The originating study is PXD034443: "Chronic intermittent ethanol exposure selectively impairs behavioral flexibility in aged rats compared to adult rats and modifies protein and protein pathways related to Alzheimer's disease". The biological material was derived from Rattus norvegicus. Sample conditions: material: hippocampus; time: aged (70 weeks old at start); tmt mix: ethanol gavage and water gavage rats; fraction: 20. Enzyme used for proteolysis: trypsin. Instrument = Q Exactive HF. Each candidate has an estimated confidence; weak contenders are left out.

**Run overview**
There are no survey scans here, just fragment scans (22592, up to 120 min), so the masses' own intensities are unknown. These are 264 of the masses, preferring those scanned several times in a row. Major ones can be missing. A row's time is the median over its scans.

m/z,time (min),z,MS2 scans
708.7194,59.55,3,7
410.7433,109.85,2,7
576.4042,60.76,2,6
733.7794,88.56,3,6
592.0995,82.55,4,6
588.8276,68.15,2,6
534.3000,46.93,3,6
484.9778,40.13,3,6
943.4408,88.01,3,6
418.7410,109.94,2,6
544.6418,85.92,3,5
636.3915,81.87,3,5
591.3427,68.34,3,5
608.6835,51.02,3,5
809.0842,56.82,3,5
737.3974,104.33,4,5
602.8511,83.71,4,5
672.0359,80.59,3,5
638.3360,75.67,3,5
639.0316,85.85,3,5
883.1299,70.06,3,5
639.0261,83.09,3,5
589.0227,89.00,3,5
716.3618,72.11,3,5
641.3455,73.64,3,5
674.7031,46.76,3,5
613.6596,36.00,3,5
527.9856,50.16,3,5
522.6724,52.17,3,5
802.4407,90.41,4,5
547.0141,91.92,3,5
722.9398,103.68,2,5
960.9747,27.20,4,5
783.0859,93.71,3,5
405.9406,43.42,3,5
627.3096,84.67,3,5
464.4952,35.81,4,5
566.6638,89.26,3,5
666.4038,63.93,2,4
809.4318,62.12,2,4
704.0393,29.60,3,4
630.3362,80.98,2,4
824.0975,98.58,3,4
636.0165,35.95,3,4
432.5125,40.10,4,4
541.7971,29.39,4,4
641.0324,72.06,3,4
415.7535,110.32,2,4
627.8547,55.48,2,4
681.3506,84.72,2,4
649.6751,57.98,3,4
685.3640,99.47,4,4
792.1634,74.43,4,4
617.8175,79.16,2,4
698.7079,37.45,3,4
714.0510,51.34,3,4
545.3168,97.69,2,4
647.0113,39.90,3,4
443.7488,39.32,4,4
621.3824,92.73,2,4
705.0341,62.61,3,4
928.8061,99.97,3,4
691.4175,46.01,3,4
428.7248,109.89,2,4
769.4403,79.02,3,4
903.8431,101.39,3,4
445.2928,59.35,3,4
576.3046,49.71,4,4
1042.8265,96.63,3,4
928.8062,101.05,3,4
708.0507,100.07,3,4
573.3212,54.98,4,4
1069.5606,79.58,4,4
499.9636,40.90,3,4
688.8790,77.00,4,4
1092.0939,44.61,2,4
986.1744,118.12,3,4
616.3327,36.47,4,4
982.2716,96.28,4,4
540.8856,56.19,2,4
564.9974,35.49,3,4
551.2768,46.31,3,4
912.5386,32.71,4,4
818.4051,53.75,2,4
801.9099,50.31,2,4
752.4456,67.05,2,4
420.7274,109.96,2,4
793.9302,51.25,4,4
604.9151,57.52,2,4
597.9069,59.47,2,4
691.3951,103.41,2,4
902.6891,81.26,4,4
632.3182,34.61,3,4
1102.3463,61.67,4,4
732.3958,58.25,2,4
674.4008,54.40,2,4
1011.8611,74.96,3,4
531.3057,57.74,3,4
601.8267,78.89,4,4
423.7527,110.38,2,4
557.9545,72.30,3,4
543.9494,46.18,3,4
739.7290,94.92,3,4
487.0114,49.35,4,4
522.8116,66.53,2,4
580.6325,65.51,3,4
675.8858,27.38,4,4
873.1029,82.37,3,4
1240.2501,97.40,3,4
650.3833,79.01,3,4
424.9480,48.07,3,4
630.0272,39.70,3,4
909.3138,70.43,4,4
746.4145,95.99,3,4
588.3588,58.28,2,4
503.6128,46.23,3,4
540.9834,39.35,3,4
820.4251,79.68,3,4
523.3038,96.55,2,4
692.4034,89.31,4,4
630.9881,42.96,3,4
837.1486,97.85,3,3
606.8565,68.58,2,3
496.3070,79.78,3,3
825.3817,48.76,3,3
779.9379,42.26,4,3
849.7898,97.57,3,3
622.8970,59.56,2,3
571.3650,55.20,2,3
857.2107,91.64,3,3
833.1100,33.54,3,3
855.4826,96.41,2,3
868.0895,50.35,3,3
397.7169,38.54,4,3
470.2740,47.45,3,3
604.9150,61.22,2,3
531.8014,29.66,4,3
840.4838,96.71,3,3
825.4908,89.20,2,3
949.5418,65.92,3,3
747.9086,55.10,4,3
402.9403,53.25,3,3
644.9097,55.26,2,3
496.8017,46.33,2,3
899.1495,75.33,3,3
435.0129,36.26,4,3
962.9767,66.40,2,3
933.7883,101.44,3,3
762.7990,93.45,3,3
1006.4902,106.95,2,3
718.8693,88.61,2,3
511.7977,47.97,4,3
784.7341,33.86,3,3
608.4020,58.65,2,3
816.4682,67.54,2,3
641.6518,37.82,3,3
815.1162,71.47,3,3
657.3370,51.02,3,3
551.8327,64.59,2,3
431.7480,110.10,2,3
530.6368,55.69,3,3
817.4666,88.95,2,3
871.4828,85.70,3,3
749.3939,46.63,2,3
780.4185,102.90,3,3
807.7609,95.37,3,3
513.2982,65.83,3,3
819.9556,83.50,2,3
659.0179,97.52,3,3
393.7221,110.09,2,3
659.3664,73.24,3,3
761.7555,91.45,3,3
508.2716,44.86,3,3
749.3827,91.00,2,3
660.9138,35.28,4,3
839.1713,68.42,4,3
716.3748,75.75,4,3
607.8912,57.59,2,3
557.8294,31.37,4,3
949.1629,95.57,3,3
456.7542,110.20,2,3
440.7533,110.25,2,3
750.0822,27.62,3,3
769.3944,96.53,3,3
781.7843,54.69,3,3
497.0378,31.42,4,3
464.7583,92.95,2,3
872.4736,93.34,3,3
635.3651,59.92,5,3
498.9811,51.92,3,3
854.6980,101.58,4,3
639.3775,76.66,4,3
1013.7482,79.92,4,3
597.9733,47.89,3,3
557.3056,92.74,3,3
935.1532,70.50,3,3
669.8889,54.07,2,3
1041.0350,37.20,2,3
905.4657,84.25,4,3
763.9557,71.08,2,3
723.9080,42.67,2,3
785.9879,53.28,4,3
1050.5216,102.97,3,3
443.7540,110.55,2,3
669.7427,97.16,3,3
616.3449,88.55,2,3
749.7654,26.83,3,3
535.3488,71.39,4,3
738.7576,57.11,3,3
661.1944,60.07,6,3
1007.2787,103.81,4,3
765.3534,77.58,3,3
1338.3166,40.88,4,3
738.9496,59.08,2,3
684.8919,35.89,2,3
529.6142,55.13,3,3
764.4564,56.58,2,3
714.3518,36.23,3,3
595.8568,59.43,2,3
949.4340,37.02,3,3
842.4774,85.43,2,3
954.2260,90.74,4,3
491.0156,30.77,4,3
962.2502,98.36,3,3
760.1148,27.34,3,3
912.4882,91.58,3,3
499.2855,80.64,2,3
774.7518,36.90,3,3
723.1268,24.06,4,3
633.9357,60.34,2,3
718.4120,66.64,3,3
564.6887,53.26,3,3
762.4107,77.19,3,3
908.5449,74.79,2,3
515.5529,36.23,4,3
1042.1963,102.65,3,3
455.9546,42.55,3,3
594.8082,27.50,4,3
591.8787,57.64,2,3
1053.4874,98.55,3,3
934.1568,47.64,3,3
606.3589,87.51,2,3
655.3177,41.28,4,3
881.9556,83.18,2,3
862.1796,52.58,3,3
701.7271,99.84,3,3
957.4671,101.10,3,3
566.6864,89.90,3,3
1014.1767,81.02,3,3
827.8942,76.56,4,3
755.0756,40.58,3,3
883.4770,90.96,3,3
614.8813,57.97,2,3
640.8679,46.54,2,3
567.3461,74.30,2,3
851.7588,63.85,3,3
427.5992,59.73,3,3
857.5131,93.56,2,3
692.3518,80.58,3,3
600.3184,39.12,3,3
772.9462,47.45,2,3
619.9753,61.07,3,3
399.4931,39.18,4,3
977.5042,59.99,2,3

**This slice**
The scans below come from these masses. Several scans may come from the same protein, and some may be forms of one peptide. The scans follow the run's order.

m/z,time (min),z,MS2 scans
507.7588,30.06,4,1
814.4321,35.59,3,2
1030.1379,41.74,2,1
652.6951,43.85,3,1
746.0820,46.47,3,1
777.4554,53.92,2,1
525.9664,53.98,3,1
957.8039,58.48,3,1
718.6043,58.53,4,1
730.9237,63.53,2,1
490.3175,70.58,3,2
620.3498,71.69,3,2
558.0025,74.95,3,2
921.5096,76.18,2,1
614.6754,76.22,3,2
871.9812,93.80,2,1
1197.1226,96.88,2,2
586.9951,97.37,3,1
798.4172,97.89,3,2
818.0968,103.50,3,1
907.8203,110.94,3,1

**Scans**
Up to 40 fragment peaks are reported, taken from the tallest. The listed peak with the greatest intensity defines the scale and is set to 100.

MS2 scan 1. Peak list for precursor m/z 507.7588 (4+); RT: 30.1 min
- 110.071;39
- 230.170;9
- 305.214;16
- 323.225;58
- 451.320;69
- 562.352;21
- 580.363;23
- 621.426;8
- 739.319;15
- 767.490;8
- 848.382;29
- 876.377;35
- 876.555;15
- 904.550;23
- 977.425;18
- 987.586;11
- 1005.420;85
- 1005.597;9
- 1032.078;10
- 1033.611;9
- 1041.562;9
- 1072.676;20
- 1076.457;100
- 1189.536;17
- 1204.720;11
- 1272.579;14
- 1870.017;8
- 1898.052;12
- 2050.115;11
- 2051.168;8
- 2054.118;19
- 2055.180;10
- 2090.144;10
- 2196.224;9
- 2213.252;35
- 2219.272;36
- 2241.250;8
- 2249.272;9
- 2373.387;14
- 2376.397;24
What each peak is:
m/z 451.320: y1
m/z 580.363: y2
m/z 739.319: b4
m/z 876.377: b5
m/z 1005.420: b6
m/z 1076.457: b7
m/z 1189.536: b8
m/z 562.352: y2-H2O
m/z 1005.597: y7-H2O
m/z 1272.579: b9-H2O
m/z 848.382: a5
m/z 977.425: a6
m/z 110.071: H immonium
m/z 305.214: whole tag
Sequences that fit: {"(+304.21)-C(+57.02)GC(+57.02)GHEALTGTEK(+304.21)": 0.99}

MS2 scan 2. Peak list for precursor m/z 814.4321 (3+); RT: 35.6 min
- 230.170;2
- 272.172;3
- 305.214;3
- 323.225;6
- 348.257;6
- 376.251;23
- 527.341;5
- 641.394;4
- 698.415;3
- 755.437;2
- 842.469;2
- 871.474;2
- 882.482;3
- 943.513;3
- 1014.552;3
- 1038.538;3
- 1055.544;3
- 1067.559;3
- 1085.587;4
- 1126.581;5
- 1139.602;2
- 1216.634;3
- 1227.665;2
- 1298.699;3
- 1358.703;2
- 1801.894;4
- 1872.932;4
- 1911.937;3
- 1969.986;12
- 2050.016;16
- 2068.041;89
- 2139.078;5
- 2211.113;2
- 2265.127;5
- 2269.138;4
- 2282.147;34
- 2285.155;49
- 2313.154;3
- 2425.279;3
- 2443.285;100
What each peak is:
m/z 272.172: y2
m/z 527.341: y4
m/z 871.474: y8
m/z 376.251: b1
m/z 641.394: b4
m/z 698.415: b5
m/z 755.437: b6
m/z 842.469: b7
m/z 1067.559: y11-NH3
m/z 1055.544: b10-H2O
m/z 1126.581: b11-H2O
m/z 348.257: a1
m/z 305.214: whole tag
Sequences that fit: {"(+304.21)-APPAGGSGSSAAAAAAAGGTEVRPR": 0.90}

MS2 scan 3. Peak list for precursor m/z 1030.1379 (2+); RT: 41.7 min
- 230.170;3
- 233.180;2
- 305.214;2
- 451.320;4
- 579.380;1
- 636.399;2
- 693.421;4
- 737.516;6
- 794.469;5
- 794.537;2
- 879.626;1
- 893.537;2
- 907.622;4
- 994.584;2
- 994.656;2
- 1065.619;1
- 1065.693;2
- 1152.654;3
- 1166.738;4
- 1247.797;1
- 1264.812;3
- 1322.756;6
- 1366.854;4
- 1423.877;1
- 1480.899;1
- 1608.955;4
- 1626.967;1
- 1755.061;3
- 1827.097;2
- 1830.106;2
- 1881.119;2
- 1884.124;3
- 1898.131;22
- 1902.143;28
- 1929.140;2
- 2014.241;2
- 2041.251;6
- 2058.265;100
What each peak is:
m/z 451.320: y1
m/z 579.380: y2
m/z 636.399: y3
m/z 693.421: y4
m/z 794.469: y5
m/z 893.537: y6
m/z 994.584: y7
m/z 1065.619: y8
m/z 1152.654: y9
m/z 1322.756: y11
m/z 737.516: b1
m/z 794.537: b2
m/z 907.622: b3
m/z 994.656: b4
m/z 1065.693: b5
m/z 1166.738: b6
m/z 1366.854: b8
m/z 1423.877: b9
m/z 1480.899: b10
m/z 1608.955: b11
m/z 1247.797: b7-H2O
m/z 879.626: a3
m/z 305.214: whole tag
Sequences that fit: {"(+304.21)-K(+304.21)GLSATVTGGQK(+304.21)": 0.99}

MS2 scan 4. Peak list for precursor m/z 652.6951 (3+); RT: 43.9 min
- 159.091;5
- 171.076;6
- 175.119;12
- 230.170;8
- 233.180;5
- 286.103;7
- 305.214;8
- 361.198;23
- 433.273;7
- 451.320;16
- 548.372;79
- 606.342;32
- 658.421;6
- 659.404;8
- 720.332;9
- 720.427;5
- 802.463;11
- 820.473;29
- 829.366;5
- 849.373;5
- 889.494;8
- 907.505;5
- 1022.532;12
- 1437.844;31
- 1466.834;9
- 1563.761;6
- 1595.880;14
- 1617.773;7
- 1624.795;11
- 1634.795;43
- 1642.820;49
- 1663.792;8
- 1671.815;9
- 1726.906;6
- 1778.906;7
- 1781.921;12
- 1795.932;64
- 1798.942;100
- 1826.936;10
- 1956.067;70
What each peak is:
m/z 175.119: y1
m/z 361.198: y2
m/z 720.332: y5
m/z 849.373: y6
m/z 433.273: b1
m/z 1466.834: b7
m/z 1595.880: b8
m/z 1956.067: prec
m/z 159.091: W immonium
m/z 305.214: whole tag
Sequences that fit: {"(+304.21)-QIK(+304.21)EETEEWR": 0.90}

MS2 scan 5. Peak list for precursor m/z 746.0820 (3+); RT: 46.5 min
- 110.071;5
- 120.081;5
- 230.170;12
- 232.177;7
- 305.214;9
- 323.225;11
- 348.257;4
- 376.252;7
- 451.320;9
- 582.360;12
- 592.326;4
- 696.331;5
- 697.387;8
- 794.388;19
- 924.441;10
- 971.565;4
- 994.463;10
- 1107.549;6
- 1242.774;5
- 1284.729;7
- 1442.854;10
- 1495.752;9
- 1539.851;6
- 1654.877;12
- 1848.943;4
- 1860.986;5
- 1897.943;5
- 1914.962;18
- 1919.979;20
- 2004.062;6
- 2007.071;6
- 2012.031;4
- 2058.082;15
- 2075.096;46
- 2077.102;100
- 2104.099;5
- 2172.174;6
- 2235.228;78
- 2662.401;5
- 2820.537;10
What each peak is:
m/z 451.320: y1
m/z 582.360: y2
m/z 697.387: y3
m/z 1242.774: y5
m/z 1442.854: y7
m/z 1860.986: y11
m/z 376.252: b1
m/z 592.326: b3
m/z 794.388: b5
m/z 994.463: b7
m/z 1107.549: b8
m/z 1539.851: b9
m/z 1654.877: b10
m/z 348.257: a1
m/z 305.214: whole tag
Sequences that fit: {"(+304.21)-ASESDAEIK(+304.21)DMK(+304.21)": 0.99}

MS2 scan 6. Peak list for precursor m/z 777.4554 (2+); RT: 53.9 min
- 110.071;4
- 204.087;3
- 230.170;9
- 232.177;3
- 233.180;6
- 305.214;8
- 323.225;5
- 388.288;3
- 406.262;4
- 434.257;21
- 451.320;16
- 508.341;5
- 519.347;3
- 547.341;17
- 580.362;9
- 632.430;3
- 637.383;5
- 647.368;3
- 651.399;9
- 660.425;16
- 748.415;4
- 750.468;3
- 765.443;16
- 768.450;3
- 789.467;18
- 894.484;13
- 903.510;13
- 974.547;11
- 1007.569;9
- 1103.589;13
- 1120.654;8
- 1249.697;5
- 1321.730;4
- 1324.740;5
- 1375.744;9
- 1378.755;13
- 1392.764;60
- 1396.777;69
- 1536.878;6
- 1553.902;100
What each peak is:
m/z 451.320: y1
m/z 580.362: y2
m/z 651.399: y3
m/z 765.443: y4
m/z 894.484: y5
m/z 1007.569: y6
m/z 1120.654: y7
m/z 434.257: b1
m/z 547.341: b2
m/z 660.425: b3
m/z 789.467: b4
m/z 903.510: b5
m/z 974.547: b6
m/z 1103.589: b7
m/z 748.415: y4-NH3
m/z 406.262: a1
m/z 519.347: a2
m/z 632.430: a3
m/z 768.450: prec-H2O^2+
m/z 1553.902: prec
m/z 305.214: whole tag
Sequences that fit: {"(+304.21)-ELLENAEK(+304.21)": 0.90, "(+304.21)-EIIENAEK(+304.21)": 0.10}
These differ only by I and L, which have the same mass.

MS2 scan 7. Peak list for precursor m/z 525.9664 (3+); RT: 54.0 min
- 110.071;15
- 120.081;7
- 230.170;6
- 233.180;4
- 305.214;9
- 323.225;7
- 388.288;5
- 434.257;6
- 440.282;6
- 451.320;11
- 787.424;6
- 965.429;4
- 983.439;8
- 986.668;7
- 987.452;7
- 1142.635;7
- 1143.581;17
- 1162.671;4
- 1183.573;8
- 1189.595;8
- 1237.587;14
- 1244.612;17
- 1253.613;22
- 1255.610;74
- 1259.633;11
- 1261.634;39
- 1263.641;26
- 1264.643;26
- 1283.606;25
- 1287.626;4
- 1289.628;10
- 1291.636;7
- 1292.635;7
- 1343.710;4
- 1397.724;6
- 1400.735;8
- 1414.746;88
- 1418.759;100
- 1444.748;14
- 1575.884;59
What each peak is: -
Sequences that fit: unknown

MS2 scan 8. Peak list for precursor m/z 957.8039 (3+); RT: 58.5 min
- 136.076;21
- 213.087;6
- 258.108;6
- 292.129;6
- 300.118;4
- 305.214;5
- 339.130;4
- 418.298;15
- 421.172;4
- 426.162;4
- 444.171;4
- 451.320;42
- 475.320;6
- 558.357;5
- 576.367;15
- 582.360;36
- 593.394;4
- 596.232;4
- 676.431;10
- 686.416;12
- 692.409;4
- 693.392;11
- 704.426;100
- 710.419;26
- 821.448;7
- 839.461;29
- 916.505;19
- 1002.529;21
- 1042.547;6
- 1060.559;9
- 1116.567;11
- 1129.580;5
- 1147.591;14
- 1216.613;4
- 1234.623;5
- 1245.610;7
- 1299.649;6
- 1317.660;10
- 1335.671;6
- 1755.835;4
What each peak is:
m/z 451.320: y1
m/z 582.360: y2
m/z 710.419: y3
m/z 839.461: y4
m/z 1002.529: y5
m/z 1116.567: y6
m/z 1245.610: y7
m/z 418.298: b1
m/z 475.320: b2
m/z 576.367: b3
m/z 704.426: b4
m/z 916.505: b6
m/z 1060.559: b8
m/z 1147.591: b9
m/z 1234.623: b10
m/z 1335.671: b11
m/z 1755.835: b14
m/z 692.409: y3-H2O
m/z 693.392: y3-NH3
m/z 821.448: y4-H2O
m/z 558.357: b3-H2O
m/z 686.416: b4-H2O
m/z 1042.547: b8-H2O
m/z 1129.580: b9-H2O
m/z 1216.613: b10-H2O
m/z 1317.660: b11-H2O
m/z 676.431: a4
m/z 213.087: int PD
m/z 258.108: int QE
m/z 292.129: int YQ
m/z 300.118: int PDS
m/z 421.172: int YQE
m/z 444.171: int PDSGS
m/z 136.076: Y immonium
m/z 305.214: whole tag
Sequences that fit: {"(+304.21)-LGTQPDSGSSTYQENYEQMK(+304.21)": 0.99}

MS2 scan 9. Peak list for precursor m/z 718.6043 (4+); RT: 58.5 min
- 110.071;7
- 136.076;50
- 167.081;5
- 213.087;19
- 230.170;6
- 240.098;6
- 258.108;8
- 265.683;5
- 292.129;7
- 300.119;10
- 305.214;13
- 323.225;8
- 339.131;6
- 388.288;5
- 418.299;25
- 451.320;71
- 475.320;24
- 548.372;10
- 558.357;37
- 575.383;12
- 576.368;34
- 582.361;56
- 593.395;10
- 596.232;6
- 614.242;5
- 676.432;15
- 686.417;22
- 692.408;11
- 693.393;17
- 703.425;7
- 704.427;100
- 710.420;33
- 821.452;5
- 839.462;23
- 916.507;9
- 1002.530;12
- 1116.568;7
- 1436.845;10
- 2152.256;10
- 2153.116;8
Same neutral mass as scan 8, in a different charge state and at about the same time. The peaks in common include that scan's b4, b6, y1, y2, y3, y4, y5 and y6.
What each peak is:
m/z 451.320: y1
m/z 582.361: y2
m/z 710.420: y3
m/z 839.462: y4
m/z 1002.530: y5
m/z 1116.568: y6
m/z 418.299: b1
m/z 475.320: b2
m/z 576.368: b3
m/z 704.427: b4
m/z 916.507: b6
m/z 692.408: y3-H2O
m/z 693.393: y3-NH3
m/z 821.452: y4-H2O
m/z 558.357: b3-H2O
m/z 686.417: b4-H2O
m/z 548.372: a3
m/z 676.432: a4
m/z 213.087: int PD
m/z 240.098: int QE-H2O
m/z 258.108: int QE
m/z 292.129: int YQ
m/z 300.119: int PDS
m/z 136.076: Y immonium
m/z 305.214: whole tag
Sequences that fit: {"(+304.21)-LGTQPDSGSSTYQENYEQMK(+304.21)": 0.99}

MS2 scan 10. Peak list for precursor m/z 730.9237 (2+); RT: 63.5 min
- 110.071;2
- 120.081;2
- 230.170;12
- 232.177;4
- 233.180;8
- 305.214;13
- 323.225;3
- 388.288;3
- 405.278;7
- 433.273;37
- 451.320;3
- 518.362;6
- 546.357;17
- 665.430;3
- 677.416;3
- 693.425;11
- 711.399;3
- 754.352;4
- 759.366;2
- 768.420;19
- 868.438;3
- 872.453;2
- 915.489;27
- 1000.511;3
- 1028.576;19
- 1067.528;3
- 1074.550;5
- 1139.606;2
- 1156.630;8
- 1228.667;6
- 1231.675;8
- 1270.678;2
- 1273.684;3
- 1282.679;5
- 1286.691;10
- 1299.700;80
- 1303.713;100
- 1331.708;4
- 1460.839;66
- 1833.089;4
What each peak is:
m/z 451.320: y1
m/z 711.399: y3
m/z 768.420: y4
m/z 915.489: y5
m/z 1028.576: y6
m/z 433.273: b1
m/z 546.357: b2
m/z 693.425: b3
m/z 405.278: a1
m/z 518.362: a2
m/z 665.430: a3
m/z 1460.839: prec
m/z 120.081: F immonium
m/z 305.214: whole tag
Sequences that fit: {"(+304.21)-QIFGD(-18.01)YK(+304.21)": 0.85, "anything else": 0.15}

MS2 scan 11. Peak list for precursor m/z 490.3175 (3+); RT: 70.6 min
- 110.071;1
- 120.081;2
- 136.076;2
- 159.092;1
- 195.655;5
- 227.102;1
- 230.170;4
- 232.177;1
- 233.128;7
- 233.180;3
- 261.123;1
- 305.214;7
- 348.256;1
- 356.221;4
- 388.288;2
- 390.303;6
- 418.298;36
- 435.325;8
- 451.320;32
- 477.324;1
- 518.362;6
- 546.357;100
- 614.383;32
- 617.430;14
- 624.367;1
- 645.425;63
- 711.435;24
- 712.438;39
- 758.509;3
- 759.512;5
What each peak is:
m/z 451.320: y1
m/z 614.383: y2
m/z 711.435: y3
m/z 356.221: y3^2+
m/z 418.298: b1
m/z 546.357: b2
m/z 645.425: b3
m/z 758.509: b4
m/z 390.303: a1
m/z 518.362: a2
m/z 617.430: a3
m/z 233.128: int PY-CO
m/z 261.123: int PY
m/z 136.076: Y immonium
m/z 305.214: whole tag
Sequences that fit: {"(+304.21)-IQVLPYK(+304.21)": 0.99}

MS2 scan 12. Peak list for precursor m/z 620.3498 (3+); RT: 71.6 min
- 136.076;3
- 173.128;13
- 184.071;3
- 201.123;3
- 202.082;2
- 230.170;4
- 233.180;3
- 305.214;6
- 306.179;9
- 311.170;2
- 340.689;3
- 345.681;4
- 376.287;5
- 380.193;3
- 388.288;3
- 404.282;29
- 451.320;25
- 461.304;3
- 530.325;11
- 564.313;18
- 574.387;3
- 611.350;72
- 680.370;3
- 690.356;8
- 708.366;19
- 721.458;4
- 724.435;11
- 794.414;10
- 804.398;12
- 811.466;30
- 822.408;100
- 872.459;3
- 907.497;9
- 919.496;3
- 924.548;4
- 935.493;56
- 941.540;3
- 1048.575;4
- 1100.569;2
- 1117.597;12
What each peak is:
m/z 451.320: y1
m/z 611.350: y2
m/z 306.179: y2^2+
m/z 724.435: y3
m/z 811.466: y4
m/z 924.548: y5
m/z 404.282: b1
m/z 564.313: b2
m/z 708.366: b4
m/z 822.408: b5
m/z 935.493: b6
m/z 1048.575: b7
m/z 690.356: b4-H2O
m/z 804.398: b5-H2O
m/z 1117.597: b8-H2O
m/z 376.287: a1
m/z 680.370: a4
m/z 794.414: a5
m/z 907.497: a6
m/z 173.128: int LS-CO
m/z 184.071: int SN-H2O
m/z 201.123: int LS
m/z 202.082: int SN
m/z 305.214: whole tag
Sequences that fit: {"(+304.21)-VC(+57.02)GSNLLSIC(+57.02)K(+304.21)": 0.99}

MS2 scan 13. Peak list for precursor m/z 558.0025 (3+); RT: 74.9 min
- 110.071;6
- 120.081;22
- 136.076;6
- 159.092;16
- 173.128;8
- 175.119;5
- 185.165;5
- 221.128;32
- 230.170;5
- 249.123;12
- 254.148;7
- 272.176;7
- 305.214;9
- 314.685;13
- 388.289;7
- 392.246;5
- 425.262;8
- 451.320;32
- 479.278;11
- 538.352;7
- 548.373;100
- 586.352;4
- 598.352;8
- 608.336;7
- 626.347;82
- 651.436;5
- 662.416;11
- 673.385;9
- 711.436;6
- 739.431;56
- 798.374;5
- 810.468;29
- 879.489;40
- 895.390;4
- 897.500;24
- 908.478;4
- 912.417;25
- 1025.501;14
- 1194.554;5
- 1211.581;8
What each peak is:
m/z 451.320: y1
m/z 548.373: y2
m/z 662.416: y3
m/z 392.246: b1
m/z 479.278: b2
m/z 626.347: b3
m/z 739.431: b4
m/z 810.468: b5
m/z 897.500: b6
m/z 608.336: b3-H2O
m/z 879.489: b6-H2O
m/z 598.352: a3
m/z 711.436: a4
m/z 120.081: F immonium
m/z 305.214: whole tag
Sequences that fit: {"(+304.21)-SSFLASLNPK(+304.21)": 0.99}

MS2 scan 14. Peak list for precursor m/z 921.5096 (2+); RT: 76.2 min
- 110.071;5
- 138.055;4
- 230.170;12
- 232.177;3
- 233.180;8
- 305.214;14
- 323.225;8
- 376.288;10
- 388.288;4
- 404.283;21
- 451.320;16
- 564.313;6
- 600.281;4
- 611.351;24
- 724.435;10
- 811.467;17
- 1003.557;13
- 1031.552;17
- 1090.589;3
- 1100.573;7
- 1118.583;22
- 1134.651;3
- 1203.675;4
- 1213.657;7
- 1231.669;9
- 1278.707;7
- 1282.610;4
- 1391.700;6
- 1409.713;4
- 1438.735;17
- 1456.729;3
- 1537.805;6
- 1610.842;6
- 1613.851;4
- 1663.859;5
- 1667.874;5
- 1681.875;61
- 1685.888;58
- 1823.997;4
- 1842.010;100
Against scan 12, this peptide measures about 17.02 Da lighter. Recurring here: scan 12's b1, b2, y1, y2, y3 and y4. Shifted by that mass: scan 12's b7 to 1031.552.
What each peak is:
m/z 451.320: y1
m/z 611.351: y2
m/z 724.435: y3
m/z 811.467: y4
m/z 1134.651: y7
m/z 1278.707: y9
m/z 1438.735: y10
m/z 404.283: b1
m/z 564.313: b2
m/z 1031.552: b7
m/z 1118.583: b8
m/z 1231.669: b9
m/z 1391.700: b10
m/z 1203.675: y8-H2O
m/z 1100.573: b8-H2O
m/z 1213.657: b9-H2O
m/z 376.288: a1
m/z 1003.557: a7
m/z 1090.589: a8
m/z 1842.010: prec
m/z 305.214: whole tag
Sequences that fit: {"(+304.21)-VC(+57.02)GSN(-17.03)LLSIC(+57.02)K(+304.21)": 0.70, "anything else": 0.30}

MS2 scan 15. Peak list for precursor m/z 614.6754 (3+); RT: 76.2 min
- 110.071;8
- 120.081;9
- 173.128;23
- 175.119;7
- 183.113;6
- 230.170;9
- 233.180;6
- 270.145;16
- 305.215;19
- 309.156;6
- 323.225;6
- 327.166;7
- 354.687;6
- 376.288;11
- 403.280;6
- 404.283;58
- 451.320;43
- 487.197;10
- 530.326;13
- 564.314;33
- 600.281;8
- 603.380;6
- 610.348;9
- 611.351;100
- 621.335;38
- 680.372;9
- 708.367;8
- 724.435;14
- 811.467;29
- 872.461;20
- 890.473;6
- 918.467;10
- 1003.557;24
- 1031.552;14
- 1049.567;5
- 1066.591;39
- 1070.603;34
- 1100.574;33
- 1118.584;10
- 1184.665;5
Against scan 12, this peptide measures about 17.02 Da lighter. Shared peaks include that scan's b1, b2, b4, y1, y2, y3 and y4. Shifted by that mass: that scan's b6 to 918.467, b7 to 1031.552.
What each peak is:
m/z 451.320: y1
m/z 611.351: y2
m/z 724.435: y3
m/z 811.467: y4
m/z 404.283: b1
m/z 564.314: b2
m/z 621.335: b3
m/z 708.367: b4
m/z 918.467: b6
m/z 1031.552: b7
m/z 1118.584: b8
m/z 1100.574: b8-H2O
m/z 376.288: a1
m/z 680.372: a4
m/z 890.473: a6
m/z 1003.557: a7
m/z 305.215: whole tag
Sequences that fit: {"(+304.21)-VC(+57.02)GSN(-17.03)LLSIC(+57.02)K(+304.21)": 0.75, "anything else": 0.25}

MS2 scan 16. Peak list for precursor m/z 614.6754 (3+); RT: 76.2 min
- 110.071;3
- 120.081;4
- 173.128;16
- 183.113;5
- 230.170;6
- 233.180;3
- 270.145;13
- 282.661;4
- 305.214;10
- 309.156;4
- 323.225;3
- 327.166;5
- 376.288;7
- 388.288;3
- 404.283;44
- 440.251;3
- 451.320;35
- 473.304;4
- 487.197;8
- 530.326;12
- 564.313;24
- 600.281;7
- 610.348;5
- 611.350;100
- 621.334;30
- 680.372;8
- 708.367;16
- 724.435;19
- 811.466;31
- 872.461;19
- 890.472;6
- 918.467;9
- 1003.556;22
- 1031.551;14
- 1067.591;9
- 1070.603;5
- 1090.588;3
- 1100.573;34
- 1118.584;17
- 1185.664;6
Relative to scan 12, this peptide measures about 17.02 Da lighter. Recurring here: scan 12's b1, b2, b4, y1, y2, y3 and y4. Moved by the same mass: that scan's b6 to 918.467, b7 to 1031.551.
What each peak is:
m/z 451.320: y1
m/z 611.350: y2
m/z 724.435: y3
m/z 811.466: y4
m/z 404.283: b1
m/z 564.313: b2
m/z 621.334: b3
m/z 708.367: b4
m/z 918.467: b6
m/z 1031.551: b7
m/z 1118.584: b8
m/z 1100.573: b8-H2O
m/z 376.288: a1
m/z 680.372: a4
m/z 890.472: a6
m/z 1003.556: a7
m/z 1090.588: a8
m/z 305.214: whole tag
Sequences that fit: {"(+304.21)-VC(+57.02)GSN(-17.03)LLSIC(+57.02)K(+304.21)": 0.75, "anything else": 0.25}

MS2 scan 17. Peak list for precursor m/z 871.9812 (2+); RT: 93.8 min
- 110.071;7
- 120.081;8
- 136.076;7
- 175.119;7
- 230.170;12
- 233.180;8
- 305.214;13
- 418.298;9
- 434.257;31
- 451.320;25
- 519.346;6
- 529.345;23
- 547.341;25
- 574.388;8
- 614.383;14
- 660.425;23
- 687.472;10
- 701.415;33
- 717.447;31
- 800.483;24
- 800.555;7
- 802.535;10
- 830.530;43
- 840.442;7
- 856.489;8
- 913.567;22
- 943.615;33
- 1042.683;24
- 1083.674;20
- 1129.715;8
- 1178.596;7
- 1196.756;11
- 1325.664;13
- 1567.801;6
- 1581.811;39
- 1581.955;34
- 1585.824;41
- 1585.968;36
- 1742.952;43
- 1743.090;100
What each peak is:
m/z 175.119: y1
m/z 529.345: y5
m/z 1178.596: y10
m/z 1325.664: y11
m/z 418.298: b1
m/z 856.489: b4
m/z 1742.952: prec
m/z 120.081: F immonium
m/z 136.076: Y immonium
m/z 305.214: whole tag
Sequences that fit: {"(+304.21)-LFYQWGDAIGIR": 0.90}

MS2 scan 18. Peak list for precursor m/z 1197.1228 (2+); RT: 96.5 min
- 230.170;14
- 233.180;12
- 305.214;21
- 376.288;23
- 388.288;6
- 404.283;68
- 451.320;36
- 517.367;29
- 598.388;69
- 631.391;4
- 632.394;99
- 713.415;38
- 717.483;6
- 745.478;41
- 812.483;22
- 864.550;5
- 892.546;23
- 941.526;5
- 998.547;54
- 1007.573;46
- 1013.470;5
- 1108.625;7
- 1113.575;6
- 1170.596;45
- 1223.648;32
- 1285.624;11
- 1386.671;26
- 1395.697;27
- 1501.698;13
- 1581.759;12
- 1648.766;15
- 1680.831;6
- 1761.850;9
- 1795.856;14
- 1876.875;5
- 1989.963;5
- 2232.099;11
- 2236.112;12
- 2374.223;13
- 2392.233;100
What each peak is:
m/z 451.320: y1
m/z 598.388: y2
m/z 713.415: y3
m/z 812.483: y4
m/z 941.526: y5
m/z 998.547: y6
m/z 1113.575: y7
m/z 1170.596: y8
m/z 1285.624: y9
m/z 1386.671: y10
m/z 1501.698: y11
m/z 1648.766: y12
m/z 1761.850: y13
m/z 1876.875: y14
m/z 1989.963: y15
m/z 404.283: b1
m/z 517.367: b2
m/z 632.394: b3
m/z 745.478: b4
m/z 892.546: b5
m/z 1007.573: b6
m/z 1108.625: b7
m/z 1223.648: b8
m/z 1395.697: b10
m/z 1581.759: b12
m/z 1680.831: b13
m/z 1795.856: b14
m/z 376.288: a1
m/z 717.483: a4
m/z 864.550: a5
m/z 305.214: whole tag
Sequences that fit: {"(+304.21)-VIDIFDTDGN(+0.98)GEVDFK(+304.21)": 0.99}

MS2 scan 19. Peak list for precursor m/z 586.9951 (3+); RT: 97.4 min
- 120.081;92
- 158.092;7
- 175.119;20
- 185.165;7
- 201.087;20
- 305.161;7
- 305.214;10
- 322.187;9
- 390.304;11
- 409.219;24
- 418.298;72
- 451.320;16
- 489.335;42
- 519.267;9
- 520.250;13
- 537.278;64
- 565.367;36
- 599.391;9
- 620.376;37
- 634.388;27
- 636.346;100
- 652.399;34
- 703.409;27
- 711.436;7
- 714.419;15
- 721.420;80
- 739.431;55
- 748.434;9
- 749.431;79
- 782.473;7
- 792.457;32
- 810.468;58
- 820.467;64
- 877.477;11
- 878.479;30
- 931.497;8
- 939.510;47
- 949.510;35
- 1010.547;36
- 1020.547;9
What each peak is:
m/z 175.119: y1
m/z 322.187: y2
m/z 409.219: y3
m/z 537.278: y4
m/z 636.346: y5
m/z 749.431: y6
m/z 820.467: y7
m/z 949.510: y8
m/z 1020.547: y9
m/z 418.298: b1
m/z 565.367: b2
m/z 652.399: b3
m/z 739.431: b4
m/z 810.468: b5
m/z 939.510: b6
m/z 1010.547: b7
m/z 158.092: y1-NH3
m/z 305.161: y2-NH3
m/z 519.267: y4-H2O
m/z 520.250: y4-NH3
m/z 931.497: y8-H2O
m/z 634.388: b3-H2O
m/z 721.420: b4-H2O
m/z 792.457: b5-H2O
m/z 390.304: a1
m/z 711.436: a4
m/z 782.473: a5
m/z 201.087: int AE
m/z 120.081: F immonium
m/z 305.214: whole tag
Sequences that fit: {"(+304.21)-IFSSAEALVQSFR": 0.99}

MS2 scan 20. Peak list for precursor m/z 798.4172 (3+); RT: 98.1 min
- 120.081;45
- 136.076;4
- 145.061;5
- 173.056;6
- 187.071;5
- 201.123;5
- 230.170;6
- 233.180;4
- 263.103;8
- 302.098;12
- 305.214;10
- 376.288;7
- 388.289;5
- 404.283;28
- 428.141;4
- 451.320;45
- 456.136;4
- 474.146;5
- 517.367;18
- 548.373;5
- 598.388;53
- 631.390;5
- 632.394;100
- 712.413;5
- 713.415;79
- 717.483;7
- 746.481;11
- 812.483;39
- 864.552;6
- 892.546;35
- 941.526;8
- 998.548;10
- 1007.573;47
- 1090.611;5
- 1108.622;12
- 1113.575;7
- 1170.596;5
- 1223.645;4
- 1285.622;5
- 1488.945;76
The same neutral mass as scan 18, in a different charge state, but 2 min later. Recurring here: that scan's y2, y3, y4, y5, y6, y7, y8 and y9.
What each peak is:
m/z 451.320: y1
m/z 598.388: y2
m/z 713.415: y3
m/z 812.483: y4
m/z 941.526: y5
m/z 998.548: y6
m/z 1113.575: y7
m/z 1170.596: y8
m/z 1285.622: y9
m/z 404.283: b1
m/z 517.367: b2
m/z 632.394: b3
m/z 892.546: b5
m/z 1007.573: b6
m/z 1108.622: b7
m/z 1223.645: b8
m/z 1090.611: b7-H2O
m/z 376.288: a1
m/z 864.552: a5
m/z 145.061: int DG-CO
m/z 173.056: int DG
m/z 187.071: int GE
m/z 263.103: int FD
m/z 302.098: int N(+0.98)GE
m/z 120.081: F immonium
m/z 305.214: whole tag
Sequences that fit: {"(+304.21)-VIDIFDTDGN(+0.98)GEVDFK(+304.21)": 0.98}

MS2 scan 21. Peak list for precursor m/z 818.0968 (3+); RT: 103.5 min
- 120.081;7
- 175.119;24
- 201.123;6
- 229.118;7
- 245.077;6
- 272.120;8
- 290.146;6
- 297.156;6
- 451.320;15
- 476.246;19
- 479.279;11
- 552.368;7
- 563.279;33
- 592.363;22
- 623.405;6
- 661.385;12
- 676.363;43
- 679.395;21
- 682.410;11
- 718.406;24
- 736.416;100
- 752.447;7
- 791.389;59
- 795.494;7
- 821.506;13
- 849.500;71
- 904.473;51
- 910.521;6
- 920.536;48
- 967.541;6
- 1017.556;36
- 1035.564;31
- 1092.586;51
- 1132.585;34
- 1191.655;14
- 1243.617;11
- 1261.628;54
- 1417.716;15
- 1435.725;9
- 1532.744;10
What each peak is:
m/z 175.119: y1
m/z 290.146: y2
m/z 476.246: y4
m/z 563.279: y5
m/z 676.363: y6
m/z 791.389: y7
m/z 904.473: y8
m/z 1017.556: y9
m/z 1132.585: y10
m/z 1261.628: y11
m/z 1417.716: y13
m/z 1532.744: y14
m/z 479.279: b2
m/z 592.363: b3
m/z 679.395: b4
m/z 736.416: b5
m/z 849.500: b6
m/z 920.536: b7
m/z 1035.564: b8
m/z 1092.586: b9
m/z 1191.655: b10
m/z 1435.725: b12
m/z 1243.617: y11-H2O
m/z 661.385: b4-H2O
m/z 718.406: b5-H2O
m/z 821.506: a6
m/z 201.123: int SL
m/z 229.118: int VE
m/z 245.077: int ED
Sequences that fit: {"(+304.21)-SSLSGLADGVEDLLDISSVDR": 0.99}

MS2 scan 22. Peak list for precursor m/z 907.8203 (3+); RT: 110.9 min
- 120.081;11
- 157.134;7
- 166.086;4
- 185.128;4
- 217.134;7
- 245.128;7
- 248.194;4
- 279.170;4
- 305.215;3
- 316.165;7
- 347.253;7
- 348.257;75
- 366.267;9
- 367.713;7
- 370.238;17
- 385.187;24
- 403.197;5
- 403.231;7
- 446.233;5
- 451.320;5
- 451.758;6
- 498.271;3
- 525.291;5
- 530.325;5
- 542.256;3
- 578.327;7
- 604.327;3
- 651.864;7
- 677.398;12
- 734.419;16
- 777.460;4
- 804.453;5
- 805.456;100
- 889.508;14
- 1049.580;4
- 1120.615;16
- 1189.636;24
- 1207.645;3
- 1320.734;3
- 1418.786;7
What each peak is:
m/z 166.086: y1
m/z 279.170: y2
m/z 578.327: b2
m/z 677.398: b3
m/z 734.419: b4
m/z 805.456: b5
m/z 1049.580: b7
m/z 1120.615: b8
m/z 1207.645: b9
m/z 1320.734: b10
m/z 1189.636: b9-H2O
m/z 777.460: a5
m/z 157.134: int AL-CO
m/z 185.128: int AL
m/z 217.134: int PF-CO
m/z 245.128: int PF
m/z 316.165: int APF
m/z 403.197: int PFAS
m/z 120.081: F immonium
m/z 305.215: whole tag
Sequences that fit: {"(+304.21)-C(+57.02)LVGAPFASLVATGLC(+57.02)FFGVALF": 0.90}

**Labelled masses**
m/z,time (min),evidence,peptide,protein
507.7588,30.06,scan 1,(+304.21)-C(+57.02)GC(+57.02)GHEALTGTEK(+304.21),Plp1
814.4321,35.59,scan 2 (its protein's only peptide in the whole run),(+304.21)-APPAGGSGSSAAAAAAAGGTEVRPR,Adcy5 (rests on one peptide)
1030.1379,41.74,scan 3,(+304.21)-K(+304.21)GLSATVTGGQK(+304.21),Plp1
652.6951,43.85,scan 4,(+304.21)-QIK(+304.21)EETEEWR,Specc1
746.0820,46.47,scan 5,(+304.21)-ASESDAEIK(+304.21)DMK(+304.21),Specc1
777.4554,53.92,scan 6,(+304.21)-ELLENAEK(+304.21),Gpc4
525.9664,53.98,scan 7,unassigned,-
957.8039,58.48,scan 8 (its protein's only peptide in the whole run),(+304.21)-LGTQPDSGSSTYQENYEQMK(+304.21),Mccc2 (rests on one peptide)
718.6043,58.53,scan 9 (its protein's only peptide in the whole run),(+304.21)-LGTQPDSGSSTYQENYEQMK(+304.21),Mccc2 (rests on one peptide)
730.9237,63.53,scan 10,(+304.21)-QIFGD(-18.01)YK(+304.21),Plp1
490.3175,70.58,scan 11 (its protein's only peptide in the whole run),(+304.21)-IQVLPYK(+304.21),Xpnpep1 (rests on one peptide)
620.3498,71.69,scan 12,(+304.21)-VC(+57.02)GSNLLSIC(+57.02)K(+304.21),Plp1
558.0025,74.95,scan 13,(+304.21)-SSFLASLNPK(+304.21),Trip12
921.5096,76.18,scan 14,(+304.21)-VC(+57.02)GSN(-17.03)LLSIC(+57.02)K(+304.21) (uncertain),"Plp1, if the peptide is right"
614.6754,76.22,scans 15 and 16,(+304.21)-VC(+57.02)GSN(-17.03)LLSIC(+57.02)K(+304.21) (uncertain),"Plp1, if the peptide is right"
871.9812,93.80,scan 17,(+304.21)-LFYQWGDAIGIR,Unc80
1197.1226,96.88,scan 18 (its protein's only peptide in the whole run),(+304.21)-VIDIFDTDGN(+0.98)GEVDFK(+304.21),Ppp3r1 (rests on one peptide)
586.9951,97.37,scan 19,(+304.21)-IFSSAEALVQSFR,Ube3a
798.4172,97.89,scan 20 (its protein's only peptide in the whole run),(+304.21)-VIDIFDTDGN(+0.98)GEVDFK(+304.21),Ppp3r1 (rests on one peptide)
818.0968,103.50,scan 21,(+304.21)-SSLSGLADGVEDLLDISSVDR,Unc80
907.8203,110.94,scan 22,(+304.21)-C(+57.02)LVGAPFASLVATGLC(+57.02)FFGVALF,Plp1

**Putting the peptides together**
- Scans 1, 3, 10, 12 and 22: 5 peptides of Myelin proteolipid protein (Plp1, P60203). These scans cover residues 10-45, 99-105, 111-122 and 219-229 of its 277 residues. Scans 14, 15 and 16 may belong here too.
- Scans 4 and 5: 2 peptides of Sperm antigen with calponin homology and coiled-coil domains 1 (Specc1, A0A0G2K5D7). These scans cover residues 651-662 and 713-722 of its 1058 residues.
- Scans 17 and 21: 2 peptides of Unc-80 homolog, NALCN channel complex subunit (Unc80, D3ZXX3). These scans cover residues 1098-1118 and 1282-1293 of its 3332 residues.